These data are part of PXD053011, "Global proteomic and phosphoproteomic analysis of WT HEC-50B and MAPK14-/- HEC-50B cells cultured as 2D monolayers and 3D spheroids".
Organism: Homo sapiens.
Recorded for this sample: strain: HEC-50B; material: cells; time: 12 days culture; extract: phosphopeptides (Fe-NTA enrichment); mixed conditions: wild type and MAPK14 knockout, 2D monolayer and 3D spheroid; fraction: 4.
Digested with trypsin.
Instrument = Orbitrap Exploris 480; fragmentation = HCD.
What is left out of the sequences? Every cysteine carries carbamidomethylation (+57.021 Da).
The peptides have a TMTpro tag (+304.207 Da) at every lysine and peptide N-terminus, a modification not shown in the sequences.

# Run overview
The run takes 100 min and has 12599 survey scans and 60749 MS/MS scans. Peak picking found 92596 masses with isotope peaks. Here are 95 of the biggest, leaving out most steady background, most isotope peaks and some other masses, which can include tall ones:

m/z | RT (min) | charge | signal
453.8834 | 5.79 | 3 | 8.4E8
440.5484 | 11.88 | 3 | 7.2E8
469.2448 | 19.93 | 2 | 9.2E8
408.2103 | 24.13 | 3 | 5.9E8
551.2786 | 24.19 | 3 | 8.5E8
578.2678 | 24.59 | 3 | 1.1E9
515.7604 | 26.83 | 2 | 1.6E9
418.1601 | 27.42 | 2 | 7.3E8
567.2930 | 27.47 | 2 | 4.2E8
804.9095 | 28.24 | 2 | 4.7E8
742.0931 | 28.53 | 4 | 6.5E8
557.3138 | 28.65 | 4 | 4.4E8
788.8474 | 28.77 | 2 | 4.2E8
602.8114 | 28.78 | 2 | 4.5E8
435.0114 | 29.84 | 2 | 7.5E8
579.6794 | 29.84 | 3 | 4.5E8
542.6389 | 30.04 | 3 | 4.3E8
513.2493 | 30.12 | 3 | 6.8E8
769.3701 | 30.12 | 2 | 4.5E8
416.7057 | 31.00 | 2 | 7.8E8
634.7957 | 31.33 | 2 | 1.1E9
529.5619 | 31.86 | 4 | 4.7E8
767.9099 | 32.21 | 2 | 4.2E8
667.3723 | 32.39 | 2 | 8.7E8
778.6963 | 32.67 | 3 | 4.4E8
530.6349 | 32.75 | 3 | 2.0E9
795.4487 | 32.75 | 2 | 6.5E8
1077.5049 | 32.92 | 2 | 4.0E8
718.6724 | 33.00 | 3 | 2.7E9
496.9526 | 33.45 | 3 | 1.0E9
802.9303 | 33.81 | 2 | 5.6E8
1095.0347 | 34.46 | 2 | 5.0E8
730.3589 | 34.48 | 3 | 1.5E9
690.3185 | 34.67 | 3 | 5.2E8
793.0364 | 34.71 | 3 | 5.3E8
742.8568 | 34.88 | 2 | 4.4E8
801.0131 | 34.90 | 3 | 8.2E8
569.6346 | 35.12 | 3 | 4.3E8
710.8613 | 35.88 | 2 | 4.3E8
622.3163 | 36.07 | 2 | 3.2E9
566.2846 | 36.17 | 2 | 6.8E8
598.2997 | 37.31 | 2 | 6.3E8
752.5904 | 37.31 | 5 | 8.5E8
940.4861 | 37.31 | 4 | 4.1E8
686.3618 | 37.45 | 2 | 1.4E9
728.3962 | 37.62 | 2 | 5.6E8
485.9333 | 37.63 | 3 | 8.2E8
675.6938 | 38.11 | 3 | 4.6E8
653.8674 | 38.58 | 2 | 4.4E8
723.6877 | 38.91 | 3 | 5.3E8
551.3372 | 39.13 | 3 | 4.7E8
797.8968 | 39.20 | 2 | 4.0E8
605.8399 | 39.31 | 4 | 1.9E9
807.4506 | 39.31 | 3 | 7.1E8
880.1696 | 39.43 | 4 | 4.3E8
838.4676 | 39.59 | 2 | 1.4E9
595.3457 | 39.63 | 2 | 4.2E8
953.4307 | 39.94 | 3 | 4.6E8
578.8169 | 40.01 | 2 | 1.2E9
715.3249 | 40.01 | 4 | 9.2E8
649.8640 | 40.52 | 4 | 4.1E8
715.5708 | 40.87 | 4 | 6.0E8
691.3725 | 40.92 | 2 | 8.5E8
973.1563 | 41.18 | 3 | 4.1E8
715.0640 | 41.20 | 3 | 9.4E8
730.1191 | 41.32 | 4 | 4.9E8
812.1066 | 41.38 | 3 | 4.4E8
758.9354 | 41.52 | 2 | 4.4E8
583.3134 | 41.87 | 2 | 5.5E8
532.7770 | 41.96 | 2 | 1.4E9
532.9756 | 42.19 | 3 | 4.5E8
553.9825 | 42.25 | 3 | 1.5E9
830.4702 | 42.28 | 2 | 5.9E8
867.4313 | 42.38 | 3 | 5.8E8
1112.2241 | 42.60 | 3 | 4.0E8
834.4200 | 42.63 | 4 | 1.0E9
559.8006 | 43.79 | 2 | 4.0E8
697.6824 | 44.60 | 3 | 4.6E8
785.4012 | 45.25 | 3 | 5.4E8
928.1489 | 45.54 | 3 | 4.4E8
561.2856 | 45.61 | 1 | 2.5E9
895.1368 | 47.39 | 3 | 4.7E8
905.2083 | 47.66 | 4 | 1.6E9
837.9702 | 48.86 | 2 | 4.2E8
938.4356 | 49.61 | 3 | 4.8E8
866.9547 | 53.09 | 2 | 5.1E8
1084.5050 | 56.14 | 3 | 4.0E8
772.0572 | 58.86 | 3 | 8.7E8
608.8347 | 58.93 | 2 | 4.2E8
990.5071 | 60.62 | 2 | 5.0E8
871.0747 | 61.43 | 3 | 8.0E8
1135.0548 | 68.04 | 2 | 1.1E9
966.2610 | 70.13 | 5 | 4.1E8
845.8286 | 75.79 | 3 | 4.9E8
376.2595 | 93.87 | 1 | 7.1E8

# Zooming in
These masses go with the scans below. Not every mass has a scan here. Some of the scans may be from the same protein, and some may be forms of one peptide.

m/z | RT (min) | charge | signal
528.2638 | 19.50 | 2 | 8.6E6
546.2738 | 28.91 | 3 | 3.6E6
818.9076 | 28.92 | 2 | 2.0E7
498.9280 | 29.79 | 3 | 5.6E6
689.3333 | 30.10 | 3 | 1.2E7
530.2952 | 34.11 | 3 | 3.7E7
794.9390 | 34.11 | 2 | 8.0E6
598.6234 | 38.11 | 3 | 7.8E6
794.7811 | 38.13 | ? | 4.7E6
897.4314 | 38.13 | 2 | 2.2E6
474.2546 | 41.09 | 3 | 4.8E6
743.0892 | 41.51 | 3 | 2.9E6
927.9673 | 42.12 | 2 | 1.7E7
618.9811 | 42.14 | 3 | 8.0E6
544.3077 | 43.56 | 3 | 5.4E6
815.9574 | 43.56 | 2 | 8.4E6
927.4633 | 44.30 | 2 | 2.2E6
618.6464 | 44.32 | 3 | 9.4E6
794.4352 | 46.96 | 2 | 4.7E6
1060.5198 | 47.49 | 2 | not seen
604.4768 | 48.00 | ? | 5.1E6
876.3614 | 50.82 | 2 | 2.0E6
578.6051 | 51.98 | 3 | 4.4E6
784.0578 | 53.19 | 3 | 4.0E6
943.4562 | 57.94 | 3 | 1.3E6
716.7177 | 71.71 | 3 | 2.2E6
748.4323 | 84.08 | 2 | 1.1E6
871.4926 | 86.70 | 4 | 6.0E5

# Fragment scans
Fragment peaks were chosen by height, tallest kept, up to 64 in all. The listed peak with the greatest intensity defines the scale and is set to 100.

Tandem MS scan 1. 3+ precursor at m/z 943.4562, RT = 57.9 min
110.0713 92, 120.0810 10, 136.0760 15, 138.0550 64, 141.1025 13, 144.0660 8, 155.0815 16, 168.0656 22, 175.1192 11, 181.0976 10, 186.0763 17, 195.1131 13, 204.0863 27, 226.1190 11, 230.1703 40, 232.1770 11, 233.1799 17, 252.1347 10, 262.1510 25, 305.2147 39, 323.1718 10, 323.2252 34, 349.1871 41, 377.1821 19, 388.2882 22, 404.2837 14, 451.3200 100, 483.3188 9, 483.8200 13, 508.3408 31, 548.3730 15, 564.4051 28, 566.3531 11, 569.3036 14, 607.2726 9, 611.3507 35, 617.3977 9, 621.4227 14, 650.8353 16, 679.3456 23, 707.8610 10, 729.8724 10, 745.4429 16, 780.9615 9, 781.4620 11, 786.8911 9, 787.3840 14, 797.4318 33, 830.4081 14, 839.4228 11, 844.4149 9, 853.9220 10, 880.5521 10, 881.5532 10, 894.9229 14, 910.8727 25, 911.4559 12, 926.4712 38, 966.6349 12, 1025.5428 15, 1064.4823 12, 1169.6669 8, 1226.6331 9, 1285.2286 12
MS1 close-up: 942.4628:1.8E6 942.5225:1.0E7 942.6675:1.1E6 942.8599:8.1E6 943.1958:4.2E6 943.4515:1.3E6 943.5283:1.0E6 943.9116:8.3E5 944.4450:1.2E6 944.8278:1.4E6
Candidates, best first: no peptide assigned

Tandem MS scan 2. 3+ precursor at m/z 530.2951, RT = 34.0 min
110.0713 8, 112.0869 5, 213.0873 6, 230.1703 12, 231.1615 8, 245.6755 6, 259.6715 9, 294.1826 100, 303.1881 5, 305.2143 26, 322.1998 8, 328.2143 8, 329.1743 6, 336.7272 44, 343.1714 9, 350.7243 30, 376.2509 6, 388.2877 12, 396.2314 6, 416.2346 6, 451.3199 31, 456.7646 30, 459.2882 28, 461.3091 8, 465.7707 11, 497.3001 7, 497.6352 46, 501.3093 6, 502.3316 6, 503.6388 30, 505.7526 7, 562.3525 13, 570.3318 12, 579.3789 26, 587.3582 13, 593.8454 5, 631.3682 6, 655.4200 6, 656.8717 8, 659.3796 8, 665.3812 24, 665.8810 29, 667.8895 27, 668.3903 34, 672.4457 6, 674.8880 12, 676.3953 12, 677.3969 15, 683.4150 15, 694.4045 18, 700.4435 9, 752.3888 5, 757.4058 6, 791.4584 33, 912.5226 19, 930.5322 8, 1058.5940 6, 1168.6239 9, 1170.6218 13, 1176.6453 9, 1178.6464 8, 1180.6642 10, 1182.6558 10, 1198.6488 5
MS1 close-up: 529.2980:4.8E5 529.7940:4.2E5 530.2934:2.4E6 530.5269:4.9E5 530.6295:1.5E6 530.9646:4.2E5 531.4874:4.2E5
Candidates, best first:
1. RGS(+79.97)LPDQK (confidence 99%)
Peak identities:
R-NH3 immonium: 112.0869
PD internal: 213.0873
b1++: 231.1615
b2++: 259.6715
b3-H3PO4++: 294.1826
intact tag: 305.2143
b3++: 343.1714
b4-H3PO4++: 350.7243
y4++: 396.2314
y1: 451.3199
b6-H3PO4++: 456.7646
prec-H3PO4+++: 497.6352
b2-NH3: 501.3093
b6++: 505.7526
y2-NH3: 562.3525
y2: 579.3789
b3-H3PO4: 587.3582
y3-H2O: 676.3953
y3: 694.4045
b4-H3PO4: 700.4435
y4: 791.4584
b6-H3PO4: 912.5226

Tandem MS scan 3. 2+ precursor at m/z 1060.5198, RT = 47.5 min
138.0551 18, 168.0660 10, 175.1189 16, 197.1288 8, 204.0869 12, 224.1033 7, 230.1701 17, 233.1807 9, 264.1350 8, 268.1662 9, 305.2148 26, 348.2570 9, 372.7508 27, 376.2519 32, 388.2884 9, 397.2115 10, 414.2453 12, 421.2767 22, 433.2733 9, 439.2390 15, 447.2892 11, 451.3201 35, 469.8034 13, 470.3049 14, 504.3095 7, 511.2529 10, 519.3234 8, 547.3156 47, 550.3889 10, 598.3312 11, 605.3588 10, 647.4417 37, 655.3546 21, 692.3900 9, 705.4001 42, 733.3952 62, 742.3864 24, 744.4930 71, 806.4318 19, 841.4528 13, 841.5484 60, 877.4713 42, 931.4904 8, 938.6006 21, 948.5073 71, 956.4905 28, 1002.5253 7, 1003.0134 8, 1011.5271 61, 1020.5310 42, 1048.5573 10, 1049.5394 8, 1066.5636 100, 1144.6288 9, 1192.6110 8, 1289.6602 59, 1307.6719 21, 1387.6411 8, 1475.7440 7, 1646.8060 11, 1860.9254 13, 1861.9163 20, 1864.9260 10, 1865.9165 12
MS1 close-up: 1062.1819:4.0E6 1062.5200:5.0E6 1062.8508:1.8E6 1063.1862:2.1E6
Candidates, best first:
1. AGNWPGS(+79.97)PQVSGPSPAAR (confidence 99%)
Peak identities:
y1: 175.1189
intact tag: 305.2148
a1: 348.2570
b1: 376.2519
y4: 414.2453
b2: 433.2733
a3: 519.3234
b3: 547.3156
y6: 598.3312
y7: 655.3546
a4: 705.4001
b4: 733.3952
y8: 742.3864
y9: 841.4528
b7-H3PO4: 956.4905
prec-H3PO4++: 1011.5271
y11-H2O: 1048.5573
y11-NH3: 1049.5394
y11: 1066.5636
y13-H3PO4: 1192.6110
y14-H3PO4: 1289.6602
y14: 1387.6411
y15-H3PO4: 1475.7440
y17-H3PO4: 1646.8060

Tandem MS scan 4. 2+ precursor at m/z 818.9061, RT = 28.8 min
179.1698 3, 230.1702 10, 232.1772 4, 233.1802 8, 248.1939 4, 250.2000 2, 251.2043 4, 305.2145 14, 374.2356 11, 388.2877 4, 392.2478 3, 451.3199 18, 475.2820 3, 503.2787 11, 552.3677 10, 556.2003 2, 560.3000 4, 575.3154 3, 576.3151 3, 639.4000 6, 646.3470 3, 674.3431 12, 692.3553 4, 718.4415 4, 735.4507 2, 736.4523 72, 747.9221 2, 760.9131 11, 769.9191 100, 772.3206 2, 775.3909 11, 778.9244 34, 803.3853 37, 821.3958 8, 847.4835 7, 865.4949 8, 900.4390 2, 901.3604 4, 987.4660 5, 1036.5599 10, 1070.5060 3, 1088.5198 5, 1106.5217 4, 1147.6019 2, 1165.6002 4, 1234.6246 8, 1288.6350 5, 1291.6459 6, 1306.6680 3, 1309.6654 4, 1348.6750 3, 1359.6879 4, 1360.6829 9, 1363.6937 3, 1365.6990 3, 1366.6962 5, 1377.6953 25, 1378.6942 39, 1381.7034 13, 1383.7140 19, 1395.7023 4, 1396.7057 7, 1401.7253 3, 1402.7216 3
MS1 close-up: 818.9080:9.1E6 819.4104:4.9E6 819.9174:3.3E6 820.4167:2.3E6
Candidates, best first:
1. S(+79.97)EGNEPSTK (confidence 99%)
Peak identities:
intact tag: 305.2145
y1: 451.3199
b2-H3PO4: 503.2787
y2: 552.3677
b3-H3PO4: 560.3000
y3: 639.4000
b4-H3PO4: 674.3431
y4-H2O: 718.4415
y4: 736.4523
prec-H3PO4++: 769.9191
b4: 772.3206
b5-H3PO4: 803.3853
y5-H2O: 847.4835
y5: 865.4949
b6-H3PO4: 900.4390
b5: 901.3604
b7-H3PO4: 987.4660
y7: 1036.5599
b8-H3PO4: 1088.5198
y8-H2O: 1147.6019
y8: 1165.6002

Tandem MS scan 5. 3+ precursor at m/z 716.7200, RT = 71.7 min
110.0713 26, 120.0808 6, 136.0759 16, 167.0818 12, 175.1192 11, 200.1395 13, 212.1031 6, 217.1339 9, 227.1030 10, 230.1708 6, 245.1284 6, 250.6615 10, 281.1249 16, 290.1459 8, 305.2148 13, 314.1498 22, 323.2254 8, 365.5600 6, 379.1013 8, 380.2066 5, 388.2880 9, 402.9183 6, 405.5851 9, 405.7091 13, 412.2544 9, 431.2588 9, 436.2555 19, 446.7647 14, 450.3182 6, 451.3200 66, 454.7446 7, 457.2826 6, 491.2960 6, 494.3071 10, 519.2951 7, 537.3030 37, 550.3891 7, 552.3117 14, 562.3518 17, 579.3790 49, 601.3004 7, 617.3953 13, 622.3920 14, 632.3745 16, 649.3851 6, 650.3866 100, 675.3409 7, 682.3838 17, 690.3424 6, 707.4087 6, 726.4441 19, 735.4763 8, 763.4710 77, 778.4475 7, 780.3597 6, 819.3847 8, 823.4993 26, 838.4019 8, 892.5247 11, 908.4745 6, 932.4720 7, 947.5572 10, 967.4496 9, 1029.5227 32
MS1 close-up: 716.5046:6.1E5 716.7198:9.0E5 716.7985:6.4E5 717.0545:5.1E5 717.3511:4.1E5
Candidates, best first:
1. MTLIPSPNS(+79.97)PFQK (confidence 99%)
Peak identities:
F immonium: 120.0808
PN internal: 212.1031
PF-CO internal: 217.1339
PF internal: 245.1284
intact tag: 305.2148
PNS(+79.97) internal: 379.1013
y4++: 412.2544
b1: 436.2555
y5-H3PO4++: 446.7647
y1: 451.3200
b2-H2O: 519.2951
b2: 537.3030
y7-H3PO4++: 552.3117
y2-NH3: 562.3518
y2: 579.3790
y7++: 601.3004
a3: 622.3920
b3-H2O: 632.3745
b3: 650.3866
y3: 726.4441
a4: 735.4763
b4: 763.4710
y4: 823.4993
y5-H3PO4: 892.5247
b6: 947.5572

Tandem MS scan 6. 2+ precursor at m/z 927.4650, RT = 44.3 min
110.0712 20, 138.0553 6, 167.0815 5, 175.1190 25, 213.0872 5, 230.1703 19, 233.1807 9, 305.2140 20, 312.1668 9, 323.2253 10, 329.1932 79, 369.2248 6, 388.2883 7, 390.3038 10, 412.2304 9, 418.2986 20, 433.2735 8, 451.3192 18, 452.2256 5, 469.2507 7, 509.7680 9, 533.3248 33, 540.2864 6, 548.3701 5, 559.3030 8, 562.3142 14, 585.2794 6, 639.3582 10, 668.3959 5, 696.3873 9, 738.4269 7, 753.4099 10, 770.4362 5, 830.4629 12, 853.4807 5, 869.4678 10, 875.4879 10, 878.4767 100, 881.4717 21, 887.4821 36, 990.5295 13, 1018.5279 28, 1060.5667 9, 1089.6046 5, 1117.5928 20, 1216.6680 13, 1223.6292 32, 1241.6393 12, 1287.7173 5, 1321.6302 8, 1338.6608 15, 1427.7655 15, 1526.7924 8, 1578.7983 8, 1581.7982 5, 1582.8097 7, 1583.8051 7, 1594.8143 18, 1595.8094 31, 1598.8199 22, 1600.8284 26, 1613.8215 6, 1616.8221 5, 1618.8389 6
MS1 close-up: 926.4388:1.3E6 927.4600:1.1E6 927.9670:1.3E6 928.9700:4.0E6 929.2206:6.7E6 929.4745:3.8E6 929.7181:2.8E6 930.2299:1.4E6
Candidates, best first:
1. LDYGQHVVAGT(+79.97)PGR (confidence 99%)
Peak identities:
H immonium: 110.0712
y1: 175.1190
intact tag: 305.2140
y3-NH3: 312.1668
y3: 329.1932
a1: 390.3038
y4-H3PO4: 412.2304
b1: 418.2986
y5-H3PO4: 469.2507
b2: 533.3248
y6-H3PO4: 540.2864
b7++: 559.3030
y7-H3PO4: 639.3582
a3: 668.3959
b3: 696.3873
y8-H3PO4: 738.4269
b4: 753.4099
y9-H3PO4: 875.4879
prec-H3PO4++: 878.4767
b5: 881.4717
a6: 990.5295
b6: 1018.5279
y11-H3PO4: 1060.5667
a7: 1089.6046
b7: 1117.5928
b8: 1216.6680
y12-H3PO4: 1223.6292
b9: 1287.7173
y13-H3PO4: 1338.6608
b11-H3PO4: 1427.7655

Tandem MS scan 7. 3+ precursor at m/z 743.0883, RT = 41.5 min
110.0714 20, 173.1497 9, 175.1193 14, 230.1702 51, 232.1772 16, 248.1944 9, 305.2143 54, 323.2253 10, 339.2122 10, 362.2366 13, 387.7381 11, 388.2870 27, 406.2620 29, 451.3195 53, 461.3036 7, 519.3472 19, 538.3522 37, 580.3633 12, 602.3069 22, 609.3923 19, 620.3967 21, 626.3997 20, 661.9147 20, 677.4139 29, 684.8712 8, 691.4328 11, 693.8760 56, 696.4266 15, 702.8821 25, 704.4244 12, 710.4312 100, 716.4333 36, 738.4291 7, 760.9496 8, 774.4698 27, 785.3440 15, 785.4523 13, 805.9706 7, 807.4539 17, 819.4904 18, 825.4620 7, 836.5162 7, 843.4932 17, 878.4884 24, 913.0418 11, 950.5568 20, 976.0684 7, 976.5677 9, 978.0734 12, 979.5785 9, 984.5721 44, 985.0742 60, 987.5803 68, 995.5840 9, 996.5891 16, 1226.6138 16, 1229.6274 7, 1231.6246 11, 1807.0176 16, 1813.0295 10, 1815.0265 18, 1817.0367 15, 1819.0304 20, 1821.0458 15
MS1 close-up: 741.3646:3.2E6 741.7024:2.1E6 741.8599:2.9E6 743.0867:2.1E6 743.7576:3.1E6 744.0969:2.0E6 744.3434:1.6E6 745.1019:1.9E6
Candidates, best first:
1. TLTAQKAS(+79.97)EASK (confidence 99%)
Peak identities:
intact tag: 305.2143
b1: 406.2620
y1: 451.3195
b2: 519.3472
y2: 538.3522
y3: 609.3923
b3: 620.3967
b6++: 626.3997
b7++: 661.9147
b4: 691.4328
b8-H3PO4++: 696.4266
prec-H3PO4+++: 710.4312
y4: 738.4291
b9-H3PO4++: 760.9496
y10-H3PO4++: 805.9706
y5-H3PO4: 807.4539
b5: 819.4904
y6-H3PO4: 878.4884

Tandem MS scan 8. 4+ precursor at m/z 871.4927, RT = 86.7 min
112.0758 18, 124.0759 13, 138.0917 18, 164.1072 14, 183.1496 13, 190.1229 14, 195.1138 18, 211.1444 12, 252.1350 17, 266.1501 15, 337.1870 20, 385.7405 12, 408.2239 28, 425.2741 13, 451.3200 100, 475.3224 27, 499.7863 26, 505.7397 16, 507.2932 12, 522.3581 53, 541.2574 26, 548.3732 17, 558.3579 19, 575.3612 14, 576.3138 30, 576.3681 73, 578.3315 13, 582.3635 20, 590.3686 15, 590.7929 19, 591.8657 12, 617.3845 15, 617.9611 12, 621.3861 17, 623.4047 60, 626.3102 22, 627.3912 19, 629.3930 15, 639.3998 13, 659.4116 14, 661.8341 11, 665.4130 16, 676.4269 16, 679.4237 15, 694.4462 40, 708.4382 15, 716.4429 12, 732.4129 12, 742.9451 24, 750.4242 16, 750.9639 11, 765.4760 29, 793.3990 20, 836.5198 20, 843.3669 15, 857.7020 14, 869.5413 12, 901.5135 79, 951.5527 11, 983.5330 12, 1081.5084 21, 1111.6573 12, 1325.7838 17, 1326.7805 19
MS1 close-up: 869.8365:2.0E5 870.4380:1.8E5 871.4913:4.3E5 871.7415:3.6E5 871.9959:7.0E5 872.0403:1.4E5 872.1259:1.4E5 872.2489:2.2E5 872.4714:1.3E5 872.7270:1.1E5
Candidates, best first:
1. AVTPPMPLLTPAT(+79.97)PGGLPPAAAVAAAAATAK (confidence 80%)
2. AVTPPMPLLT(+79.97)PATPGGLPPAAAVAAAAATAK (confidence 10%)
Positional isomers that this scan does not fully resolve.
Peak identities (best match):
PL-CO internal: 183.1496
PP internal: 195.1138
PL internal: 211.1444
PPA internal: 266.1501
PPAA internal: 337.1870
PPAAA internal: 408.2239
PLLT internal: 425.2741
y1: 451.3200
b2: 475.3224
PPAAAV internal: 507.2932
y2: 522.3581
a3: 548.3732
b3-H2O: 558.3579
b3: 576.3681
y3: 623.4047
y4-H2O: 676.4269
y4: 694.4462
y14++: 742.9451
y5: 765.4760
y6: 836.5198
b6: 901.5135
b8: 1111.6573
b10: 1325.7838
b10 13C: 1326.7805

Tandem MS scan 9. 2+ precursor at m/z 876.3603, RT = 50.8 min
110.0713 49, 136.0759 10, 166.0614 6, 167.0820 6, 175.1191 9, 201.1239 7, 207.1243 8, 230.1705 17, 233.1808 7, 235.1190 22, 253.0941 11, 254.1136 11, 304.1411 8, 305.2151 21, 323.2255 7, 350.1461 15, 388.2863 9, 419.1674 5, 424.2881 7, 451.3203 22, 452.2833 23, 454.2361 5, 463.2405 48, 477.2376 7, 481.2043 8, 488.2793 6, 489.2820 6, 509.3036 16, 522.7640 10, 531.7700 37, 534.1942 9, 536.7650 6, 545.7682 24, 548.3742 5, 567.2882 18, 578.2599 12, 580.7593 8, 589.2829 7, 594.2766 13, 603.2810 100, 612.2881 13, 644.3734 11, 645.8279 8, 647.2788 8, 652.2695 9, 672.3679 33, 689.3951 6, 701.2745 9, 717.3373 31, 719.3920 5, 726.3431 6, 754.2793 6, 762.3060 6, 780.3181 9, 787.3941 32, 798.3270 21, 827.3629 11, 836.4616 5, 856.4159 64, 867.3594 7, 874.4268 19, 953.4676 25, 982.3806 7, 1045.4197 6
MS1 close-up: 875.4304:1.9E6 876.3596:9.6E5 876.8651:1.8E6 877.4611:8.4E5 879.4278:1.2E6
Candidates, best first:
1. FGYDS(+79.97)PHDLDSD (confidence 99%)
Peak identities:
H immonium: 110.0713
Y immonium: 136.0759
PH-CO internal: 207.1243
PH internal: 235.1190
HD internal: 253.0941
intact tag: 305.2151
PHD internal: 350.1461
a1: 424.2881
b1: 452.2833
HDLD internal: 481.2043
b2: 509.3036
b7-H3PO4++: 545.7682
PHDLD internal: 578.2599
b8-H3PO4++: 603.2810
a3: 644.3734
b8++: 652.2695
b3: 672.3679
y6: 701.2745
b10-H3PO4++: 717.3373
y7-H2O: 780.3181
b4: 787.3941
y7: 798.3270
b5-H3PO4: 856.4159
prec-H2O++: 867.3594
b6-H3PO4: 953.4676
y9-H3PO4: 982.3806

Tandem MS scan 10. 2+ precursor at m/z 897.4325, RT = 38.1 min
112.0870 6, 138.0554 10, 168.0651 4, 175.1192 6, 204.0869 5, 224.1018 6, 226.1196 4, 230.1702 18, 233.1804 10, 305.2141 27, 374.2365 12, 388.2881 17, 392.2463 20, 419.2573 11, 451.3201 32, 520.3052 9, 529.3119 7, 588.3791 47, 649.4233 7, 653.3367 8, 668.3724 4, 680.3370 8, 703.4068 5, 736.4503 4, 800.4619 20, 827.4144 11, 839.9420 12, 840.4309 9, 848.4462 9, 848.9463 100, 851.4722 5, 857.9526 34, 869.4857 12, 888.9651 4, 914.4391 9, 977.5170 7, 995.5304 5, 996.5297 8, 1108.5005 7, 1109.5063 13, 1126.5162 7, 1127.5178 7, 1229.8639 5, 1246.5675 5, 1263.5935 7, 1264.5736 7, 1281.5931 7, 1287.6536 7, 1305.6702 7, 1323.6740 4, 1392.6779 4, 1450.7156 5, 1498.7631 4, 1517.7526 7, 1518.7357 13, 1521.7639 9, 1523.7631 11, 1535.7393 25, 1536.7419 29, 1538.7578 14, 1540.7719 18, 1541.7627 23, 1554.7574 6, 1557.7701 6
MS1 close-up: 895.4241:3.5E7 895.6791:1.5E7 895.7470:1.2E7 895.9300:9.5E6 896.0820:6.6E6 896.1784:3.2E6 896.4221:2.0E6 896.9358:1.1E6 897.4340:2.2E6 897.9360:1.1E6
Candidates, best first:
1. NTCFS(+79.97)PDHK (confidence 99%)
Peak identities:
intact tag: 305.2141
b1: 419.2573
y1: 451.3201
b2: 520.3052
y2: 588.3791
b3: 680.3370
y3: 703.4068
y4: 800.4619
prec-H3PO4++: 848.4462
y5-H3PO4: 869.4857
b7-H3PO4: 1108.5005

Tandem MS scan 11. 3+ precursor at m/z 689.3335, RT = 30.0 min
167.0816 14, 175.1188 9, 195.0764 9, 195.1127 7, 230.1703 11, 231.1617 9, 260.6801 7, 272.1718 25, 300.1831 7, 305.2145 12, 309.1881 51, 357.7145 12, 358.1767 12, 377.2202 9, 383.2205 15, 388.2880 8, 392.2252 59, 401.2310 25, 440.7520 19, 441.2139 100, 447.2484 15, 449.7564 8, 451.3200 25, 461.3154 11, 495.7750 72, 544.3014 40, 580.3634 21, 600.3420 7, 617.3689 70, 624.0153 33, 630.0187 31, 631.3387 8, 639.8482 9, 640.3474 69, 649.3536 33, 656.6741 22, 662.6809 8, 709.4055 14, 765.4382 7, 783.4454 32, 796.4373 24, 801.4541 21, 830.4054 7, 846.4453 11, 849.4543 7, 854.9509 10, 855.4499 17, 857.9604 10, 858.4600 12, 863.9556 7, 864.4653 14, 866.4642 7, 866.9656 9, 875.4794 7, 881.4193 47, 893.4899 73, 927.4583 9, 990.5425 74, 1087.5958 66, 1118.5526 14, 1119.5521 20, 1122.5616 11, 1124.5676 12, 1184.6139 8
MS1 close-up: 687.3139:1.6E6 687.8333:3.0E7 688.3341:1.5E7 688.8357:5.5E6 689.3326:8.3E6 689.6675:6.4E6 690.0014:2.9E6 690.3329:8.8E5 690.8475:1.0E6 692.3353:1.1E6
Candidates, best first:
1. RSS(+79.97)PS(+79.97)PPPSEEK (confidence 90%)
2. RS(+79.97)SPS(+79.97)PPPSEEK (confidence 5%)
Positional isomers that this scan does not fully resolve.
Peak identities (best match):
PP internal: 195.1127
b1++: 231.1617
intact tag: 305.2145
b3-H3PO4++: 309.1881
b4-H3PO4++: 357.7145
b3++: 358.1767
b5-H3PO4++: 441.2139
y5++: 447.2484
y1: 451.3200
b1: 461.3154
y6++: 495.7750
y7++: 544.3014
y2: 580.3634
b3-H3PO4: 617.3689
prec-H3PO4+++: 656.6741
y3: 709.4055
y4: 796.4373
y5-H2O: 875.4794
b5-H3PO4: 881.4193
y5: 893.4899
y6: 990.5425
y7: 1087.5958

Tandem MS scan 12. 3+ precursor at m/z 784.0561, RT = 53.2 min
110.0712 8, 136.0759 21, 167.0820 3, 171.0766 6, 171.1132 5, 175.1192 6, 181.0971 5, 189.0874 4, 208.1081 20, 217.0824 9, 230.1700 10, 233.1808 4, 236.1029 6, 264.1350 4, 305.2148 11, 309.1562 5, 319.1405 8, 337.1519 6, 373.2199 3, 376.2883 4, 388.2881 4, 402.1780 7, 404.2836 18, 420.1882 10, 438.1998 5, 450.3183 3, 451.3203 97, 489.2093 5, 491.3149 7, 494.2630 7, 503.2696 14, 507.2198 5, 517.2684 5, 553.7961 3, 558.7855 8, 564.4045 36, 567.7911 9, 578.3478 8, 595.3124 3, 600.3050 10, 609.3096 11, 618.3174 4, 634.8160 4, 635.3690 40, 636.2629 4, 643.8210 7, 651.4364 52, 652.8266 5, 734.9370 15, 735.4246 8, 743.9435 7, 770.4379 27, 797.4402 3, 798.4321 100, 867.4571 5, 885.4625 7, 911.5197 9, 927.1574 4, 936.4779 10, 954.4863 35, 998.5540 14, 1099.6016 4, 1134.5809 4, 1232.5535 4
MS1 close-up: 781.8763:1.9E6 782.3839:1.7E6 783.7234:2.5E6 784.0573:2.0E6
Candidates, best first:
1. VSSGYSS(+79.97)PTTSEMSIK at M+1 (confidence 95%)
Peak identities:
Y immonium: 136.0759
TS-H2O internal: 171.0766
TS internal: 189.0874
SE internal: 217.0824
intact tag: 305.2148
a1: 376.2883
b1: 404.2836
y1: 451.3203
b2: 491.3149
y2: 564.4045
b3: 578.3478
b4: 635.3690
y3: 651.4364
a5: 770.4379
b5: 798.4321
b6-H2O: 867.4571
b6: 885.4625
y5: 911.5197
b7-H3PO4: 954.4863
y6: 998.5540
y7: 1099.6016
b9-H2O: 1232.5535

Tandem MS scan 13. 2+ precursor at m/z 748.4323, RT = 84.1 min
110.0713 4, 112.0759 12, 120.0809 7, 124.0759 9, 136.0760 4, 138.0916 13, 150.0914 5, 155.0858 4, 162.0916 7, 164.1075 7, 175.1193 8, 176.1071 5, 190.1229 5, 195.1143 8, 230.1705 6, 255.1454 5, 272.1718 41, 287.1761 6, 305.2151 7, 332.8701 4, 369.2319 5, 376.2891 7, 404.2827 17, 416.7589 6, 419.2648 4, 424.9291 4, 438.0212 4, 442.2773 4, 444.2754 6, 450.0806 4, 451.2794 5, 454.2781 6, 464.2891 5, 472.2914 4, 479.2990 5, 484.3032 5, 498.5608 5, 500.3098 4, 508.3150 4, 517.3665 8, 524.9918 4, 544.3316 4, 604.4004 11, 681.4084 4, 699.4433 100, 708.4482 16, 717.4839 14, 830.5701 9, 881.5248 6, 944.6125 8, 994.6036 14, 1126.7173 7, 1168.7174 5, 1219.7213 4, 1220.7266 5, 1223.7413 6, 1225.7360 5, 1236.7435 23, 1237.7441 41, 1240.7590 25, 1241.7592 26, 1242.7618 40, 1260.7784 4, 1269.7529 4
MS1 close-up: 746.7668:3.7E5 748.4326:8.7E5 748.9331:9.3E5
Candidates, best first:
1. VLSLLNLS(+79.97)PR (confidence 99%)
Peak identities:
y1: 175.1193
y2-NH3: 255.1454
y2: 272.1718
intact tag: 305.2151
a1: 376.2891
b1: 404.2827
y4-H3PO4: 454.2781
b2: 517.3665
b3: 604.4004
y6-H3PO4: 681.4084
prec-H3PO4++: 699.4433
b4: 717.4839
b5: 830.5701
y8-H3PO4: 881.5248
b6: 944.6125
y9-H3PO4: 994.6036
b8-H3PO4: 1126.7173

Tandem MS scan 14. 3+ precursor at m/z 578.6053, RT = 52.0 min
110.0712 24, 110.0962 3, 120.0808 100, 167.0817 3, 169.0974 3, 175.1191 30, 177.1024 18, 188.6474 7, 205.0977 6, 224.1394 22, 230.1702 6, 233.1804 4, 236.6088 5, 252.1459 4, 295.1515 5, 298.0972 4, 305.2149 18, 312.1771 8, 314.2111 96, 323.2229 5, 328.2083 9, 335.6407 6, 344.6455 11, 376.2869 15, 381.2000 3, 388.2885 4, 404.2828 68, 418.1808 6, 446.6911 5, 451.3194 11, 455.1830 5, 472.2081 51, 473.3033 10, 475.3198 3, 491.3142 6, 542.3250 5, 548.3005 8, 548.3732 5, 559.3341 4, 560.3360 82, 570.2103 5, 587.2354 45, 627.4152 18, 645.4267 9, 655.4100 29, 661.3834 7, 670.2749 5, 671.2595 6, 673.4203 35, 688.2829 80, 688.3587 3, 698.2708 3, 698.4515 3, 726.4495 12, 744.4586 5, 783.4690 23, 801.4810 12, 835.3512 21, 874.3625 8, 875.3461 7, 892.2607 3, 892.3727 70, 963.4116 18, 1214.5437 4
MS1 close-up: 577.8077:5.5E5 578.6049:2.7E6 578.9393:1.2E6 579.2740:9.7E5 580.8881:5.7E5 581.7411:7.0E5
Candidates, best first:
1. VSS(+79.97)LAGFTDCHR (confidence 95%)
Peak identities:
H immonium: 110.0712
F immonium: 120.0808
y1: 175.1191
GF-CO internal: 177.1024
GF internal: 205.0977
y3++: 236.6088
y2-NH3: 295.1515
CH internal: 298.0972
intact tag: 305.2149
y2: 312.1771
y5-H2O++: 335.6407
y5++: 344.6455
a1: 376.2869
b1: 404.2828
y6++: 418.1808
y7++: 446.6911
y3-NH3: 455.1830
y3: 472.2081
b2-H2O: 473.3033
b2: 491.3142
b3-H3PO4: 560.3360
y4-NH3: 570.2103
y4: 587.2354
y5-H2O: 670.2749
y5-NH3: 671.2595
b4-H3PO4: 673.4203
y5: 688.2829
b5-H3PO4: 744.4586
b6-H3PO4: 801.4810
y6: 835.3512
y7-H2O: 874.3625
y7-NH3: 875.3461
y7: 892.3727
y8: 963.4116

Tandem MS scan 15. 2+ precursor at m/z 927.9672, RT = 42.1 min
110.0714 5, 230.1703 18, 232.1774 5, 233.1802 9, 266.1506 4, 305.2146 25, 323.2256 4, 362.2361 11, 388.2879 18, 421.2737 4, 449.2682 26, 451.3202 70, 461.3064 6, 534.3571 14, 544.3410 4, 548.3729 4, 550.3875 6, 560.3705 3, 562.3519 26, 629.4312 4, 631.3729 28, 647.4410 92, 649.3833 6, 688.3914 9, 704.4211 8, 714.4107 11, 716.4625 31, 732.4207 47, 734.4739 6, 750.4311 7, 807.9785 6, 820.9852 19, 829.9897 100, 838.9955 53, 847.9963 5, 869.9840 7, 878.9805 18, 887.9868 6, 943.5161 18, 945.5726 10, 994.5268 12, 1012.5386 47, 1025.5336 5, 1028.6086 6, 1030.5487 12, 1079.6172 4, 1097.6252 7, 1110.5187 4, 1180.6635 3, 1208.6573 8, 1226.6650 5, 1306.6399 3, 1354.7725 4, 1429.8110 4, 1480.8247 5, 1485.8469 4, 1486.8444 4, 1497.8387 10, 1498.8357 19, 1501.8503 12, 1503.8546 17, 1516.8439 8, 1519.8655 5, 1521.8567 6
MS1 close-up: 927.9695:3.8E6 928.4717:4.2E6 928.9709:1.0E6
Candidates, best first:
1. GSIST(+79.97)PNS(+79.97)PVK (confidence 70%)
2. GSIS(+79.97)TPNS(+79.97)PVK (confidence 30%)
Positional isomers that this scan does not fully resolve.
Peak identities (best match):
intact tag: 305.2146
b1: 362.2361
a2: 421.2737
b2: 449.2682
y1: 451.3202
a3: 534.3571
b3-H2O: 544.3410
y2: 550.3875
b3: 562.3519
y3-H2O: 629.4312
b4-H2O: 631.3729
y3: 647.4410
b4: 649.3833
y4-H3PO4: 716.4625
b5-H3PO4: 732.4207
prec-H3PO4++: 878.9805
b7-H3PO4: 943.5161
y6: 1025.5336
b8-H3PO4: 1110.5187
b10-H3PO4: 1306.6399

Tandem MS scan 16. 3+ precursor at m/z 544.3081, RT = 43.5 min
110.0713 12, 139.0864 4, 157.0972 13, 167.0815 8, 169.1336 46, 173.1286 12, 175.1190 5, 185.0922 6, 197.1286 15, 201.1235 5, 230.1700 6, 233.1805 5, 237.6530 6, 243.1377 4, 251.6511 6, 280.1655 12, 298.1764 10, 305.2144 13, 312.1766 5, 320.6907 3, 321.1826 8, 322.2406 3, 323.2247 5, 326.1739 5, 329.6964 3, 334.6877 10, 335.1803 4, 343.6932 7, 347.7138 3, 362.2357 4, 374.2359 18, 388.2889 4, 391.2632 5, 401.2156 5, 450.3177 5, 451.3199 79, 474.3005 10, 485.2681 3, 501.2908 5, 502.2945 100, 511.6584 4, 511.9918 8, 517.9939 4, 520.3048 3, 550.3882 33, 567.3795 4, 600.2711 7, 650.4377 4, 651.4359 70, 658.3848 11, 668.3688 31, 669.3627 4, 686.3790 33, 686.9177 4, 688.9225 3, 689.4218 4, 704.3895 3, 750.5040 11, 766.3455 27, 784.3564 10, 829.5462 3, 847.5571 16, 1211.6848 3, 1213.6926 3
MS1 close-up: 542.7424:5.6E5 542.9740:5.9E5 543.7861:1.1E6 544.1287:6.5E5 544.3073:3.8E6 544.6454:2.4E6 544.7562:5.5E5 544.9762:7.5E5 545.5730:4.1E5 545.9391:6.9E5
Candidates, best first:
1. S(+79.97)QPSPVTVK (confidence 99%)
Peak identities:
PS-CO internal: 157.0972
PS-H2O internal: 167.0815
PV-CO internal: 169.1336
VT-CO internal: 173.1286
PS internal: 185.0922
PV internal: 197.1286
VT internal: 201.1235
PVT-H2O internal: 280.1655
PVT internal: 298.1764
intact tag: 305.2144
y1: 451.3199
b2-H3PO4: 502.2945
y2: 550.3882
b2: 600.2711
y3: 651.4359
b4-H3PO4: 686.3790
y4: 750.5040
b4-H2O: 766.3455
b4: 784.3564
y5-H2O: 829.5462
y5: 847.5571

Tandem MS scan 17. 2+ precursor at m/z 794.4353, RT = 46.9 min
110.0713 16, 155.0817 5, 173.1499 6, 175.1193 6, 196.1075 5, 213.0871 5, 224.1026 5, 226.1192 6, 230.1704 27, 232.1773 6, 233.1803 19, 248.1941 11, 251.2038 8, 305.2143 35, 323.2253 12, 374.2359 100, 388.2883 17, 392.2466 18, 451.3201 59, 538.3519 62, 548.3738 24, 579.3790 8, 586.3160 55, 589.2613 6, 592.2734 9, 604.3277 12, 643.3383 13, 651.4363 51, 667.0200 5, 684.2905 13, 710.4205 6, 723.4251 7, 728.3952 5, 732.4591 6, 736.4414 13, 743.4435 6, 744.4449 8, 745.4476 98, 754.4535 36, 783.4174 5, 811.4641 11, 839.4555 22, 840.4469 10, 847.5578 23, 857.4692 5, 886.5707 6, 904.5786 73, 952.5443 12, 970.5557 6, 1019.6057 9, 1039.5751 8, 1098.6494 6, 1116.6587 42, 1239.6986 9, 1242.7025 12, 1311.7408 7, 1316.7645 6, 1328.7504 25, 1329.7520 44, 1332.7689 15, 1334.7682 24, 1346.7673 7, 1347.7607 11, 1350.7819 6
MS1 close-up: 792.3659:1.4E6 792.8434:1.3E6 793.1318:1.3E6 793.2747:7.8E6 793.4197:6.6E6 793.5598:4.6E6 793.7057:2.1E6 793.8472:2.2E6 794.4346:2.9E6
Candidates, best first:
1. S(+79.97)PDGPVLSK (confidence 99%)
Peak identities:
GP internal: 155.0817
PD internal: 213.0871
intact tag: 305.2143
y1: 451.3201
y2: 538.3519
b3-H3PO4: 586.3160
b4-H3PO4: 643.3383
y3: 651.4363
b3: 684.2905
prec-H3PO4++: 745.4476
b6-H3PO4: 839.4555
y5: 847.5578
y6-H2O: 886.5707
y6: 904.5786
b7-H3PO4: 952.5443
y7: 1019.6057
b8-H3PO4: 1039.5751
y8-H2O: 1098.6494
y8: 1116.6587

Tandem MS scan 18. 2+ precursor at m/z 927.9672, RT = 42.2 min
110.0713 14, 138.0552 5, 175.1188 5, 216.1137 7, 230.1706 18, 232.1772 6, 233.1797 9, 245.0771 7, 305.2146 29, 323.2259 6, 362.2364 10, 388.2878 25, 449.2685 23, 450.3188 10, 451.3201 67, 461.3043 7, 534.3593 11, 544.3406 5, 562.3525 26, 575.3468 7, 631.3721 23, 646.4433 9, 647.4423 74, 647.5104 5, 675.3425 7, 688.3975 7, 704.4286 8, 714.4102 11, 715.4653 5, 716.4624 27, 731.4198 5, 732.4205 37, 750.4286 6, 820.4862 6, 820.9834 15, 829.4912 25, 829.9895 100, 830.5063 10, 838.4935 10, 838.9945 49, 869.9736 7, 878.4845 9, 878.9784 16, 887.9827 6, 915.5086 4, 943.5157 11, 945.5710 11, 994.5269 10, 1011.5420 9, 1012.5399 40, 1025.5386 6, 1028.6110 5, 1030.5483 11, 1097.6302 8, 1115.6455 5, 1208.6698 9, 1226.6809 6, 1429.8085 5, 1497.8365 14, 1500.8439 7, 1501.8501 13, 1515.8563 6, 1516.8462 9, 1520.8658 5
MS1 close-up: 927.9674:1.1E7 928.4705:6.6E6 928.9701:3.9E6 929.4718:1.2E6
Candidates, best first:
1. GSIS(+79.97)TPNS(+79.97)PVK (confidence 90%)
2. GSIST(+79.97)PNS(+79.97)PVK (confidence 5%)
Positional isomers that this scan does not fully resolve.
Peak identities (best match):
intact tag: 305.2146
b1: 362.2364
b2: 449.2685
y1: 451.3201
a3: 534.3593
b3-H2O: 544.3406
b3: 562.3525
b4-H3PO4: 631.3721
y3: 647.4423
y4-H3PO4: 716.4624
b5-H3PO4: 732.4205
y5-H3PO4: 830.5063
prec-H3PO4++: 878.9784
b7-H3PO4: 943.5157
y6: 1025.5386
y7-H3PO4: 1028.6110

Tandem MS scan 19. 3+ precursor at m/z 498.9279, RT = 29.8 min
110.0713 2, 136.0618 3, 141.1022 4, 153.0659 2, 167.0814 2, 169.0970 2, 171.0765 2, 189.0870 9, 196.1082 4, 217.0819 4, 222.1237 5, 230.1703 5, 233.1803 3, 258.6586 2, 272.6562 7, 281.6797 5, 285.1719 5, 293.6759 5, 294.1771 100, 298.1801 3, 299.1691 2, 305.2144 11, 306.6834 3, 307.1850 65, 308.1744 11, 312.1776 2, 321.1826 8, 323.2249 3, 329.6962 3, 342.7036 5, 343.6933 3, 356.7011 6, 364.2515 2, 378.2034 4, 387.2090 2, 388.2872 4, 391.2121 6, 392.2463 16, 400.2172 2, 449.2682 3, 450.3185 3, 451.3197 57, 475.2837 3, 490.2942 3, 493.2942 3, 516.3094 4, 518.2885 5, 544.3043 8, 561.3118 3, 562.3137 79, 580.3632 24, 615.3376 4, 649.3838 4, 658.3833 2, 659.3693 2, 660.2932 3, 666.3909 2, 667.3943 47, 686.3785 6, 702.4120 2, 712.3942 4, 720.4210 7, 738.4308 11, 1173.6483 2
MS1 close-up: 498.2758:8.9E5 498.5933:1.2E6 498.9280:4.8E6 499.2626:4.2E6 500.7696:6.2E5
Candidates, best first: no confident match

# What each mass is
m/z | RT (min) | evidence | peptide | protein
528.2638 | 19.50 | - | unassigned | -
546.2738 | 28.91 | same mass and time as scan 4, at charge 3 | S(+79.97)EGNEPSTK | TMEM237
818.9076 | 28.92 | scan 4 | S(+79.97)EGNEPSTK | TMEM237
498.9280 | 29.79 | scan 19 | unassigned | -
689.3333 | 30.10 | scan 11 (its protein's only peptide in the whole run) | RSS(+79.97)PS(+79.97)PPPSEEK (site uncertain) | SNX11 (rests on one peptide)
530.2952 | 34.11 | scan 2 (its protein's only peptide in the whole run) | RGS(+79.97)LPDQK | FBXO42 (rests on one peptide)
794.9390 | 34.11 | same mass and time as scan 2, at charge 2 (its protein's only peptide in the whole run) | RGS(+79.97)LPDQK | FBXO42 (rests on one peptide)
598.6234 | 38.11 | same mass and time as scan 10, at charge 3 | NTCFS(+79.97)PDHK | TTC28
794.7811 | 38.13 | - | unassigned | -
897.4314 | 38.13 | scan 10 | NTCFS(+79.97)PDHK | TTC28
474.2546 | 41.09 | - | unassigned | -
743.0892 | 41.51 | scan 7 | TLTAQKAS(+79.97)EASK | TRPM7
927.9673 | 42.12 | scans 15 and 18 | GSIS(+79.97)TPNS(+79.97)PVK (site uncertain) | TTC28
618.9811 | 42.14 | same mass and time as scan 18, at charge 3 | GSIS(+79.97)TPNS(+79.97)PVK (site uncertain) | TTC28
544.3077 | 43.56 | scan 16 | S(+79.97)QPSPVTVK | TTC28
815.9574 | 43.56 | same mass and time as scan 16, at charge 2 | S(+79.97)QPSPVTVK | TTC28
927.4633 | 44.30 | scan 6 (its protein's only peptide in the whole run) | LDYGQHVVAGT(+79.97)PGR | EIF4A3 (rests on one peptide)
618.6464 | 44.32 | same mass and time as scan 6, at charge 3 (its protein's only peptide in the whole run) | LDYGQHVVAGT(+79.97)PGR | EIF4A3 (rests on one peptide)
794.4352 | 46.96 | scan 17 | S(+79.97)PDGPVLSK | TTC28
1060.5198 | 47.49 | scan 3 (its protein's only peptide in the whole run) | AGNWPGS(+79.97)PQVSGPSPAAR | MED14 (rests on one peptide)
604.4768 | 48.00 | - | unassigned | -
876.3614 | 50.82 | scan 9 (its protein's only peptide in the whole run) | FGYDS(+79.97)PHDLDSD | SLC7A6OS (rests on one peptide)
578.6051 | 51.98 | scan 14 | VSS(+79.97)LAGFTDCHR | TRPM7
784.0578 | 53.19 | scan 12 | VSSGYSS(+79.97)PTTSEMSIK at M+1 | TTC28
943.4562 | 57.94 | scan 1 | unassigned | -
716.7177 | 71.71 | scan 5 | MTLIPSPNS(+79.97)PFQK | TTC28
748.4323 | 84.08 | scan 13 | VLSLLNLS(+79.97)PR | TTC28
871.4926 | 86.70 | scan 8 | AVTPPMPLLTPAT(+79.97)PGGLPPAAAVAAAAATAK (site uncertain) | PUF60

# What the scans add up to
- Scans 5, 10, 12, 13, 15, 16, 17 and 18: 7 peptides of Tetratricopeptide repeat protein 28 (TTC28, Q96AY4). These scans cover residues 47-55, 2075-2083, 2101-2124, 2224-2232, 2245-2260 and 2391-2400 of its 2481 residues.
- Scans 7 and 14: 2 peptides of Transient receptor potential cation channel subfamily M member 7 (TRPM7, Q96QT4). These scans cover residues 1248-1259 and 1475-1486 of its 1865 residues.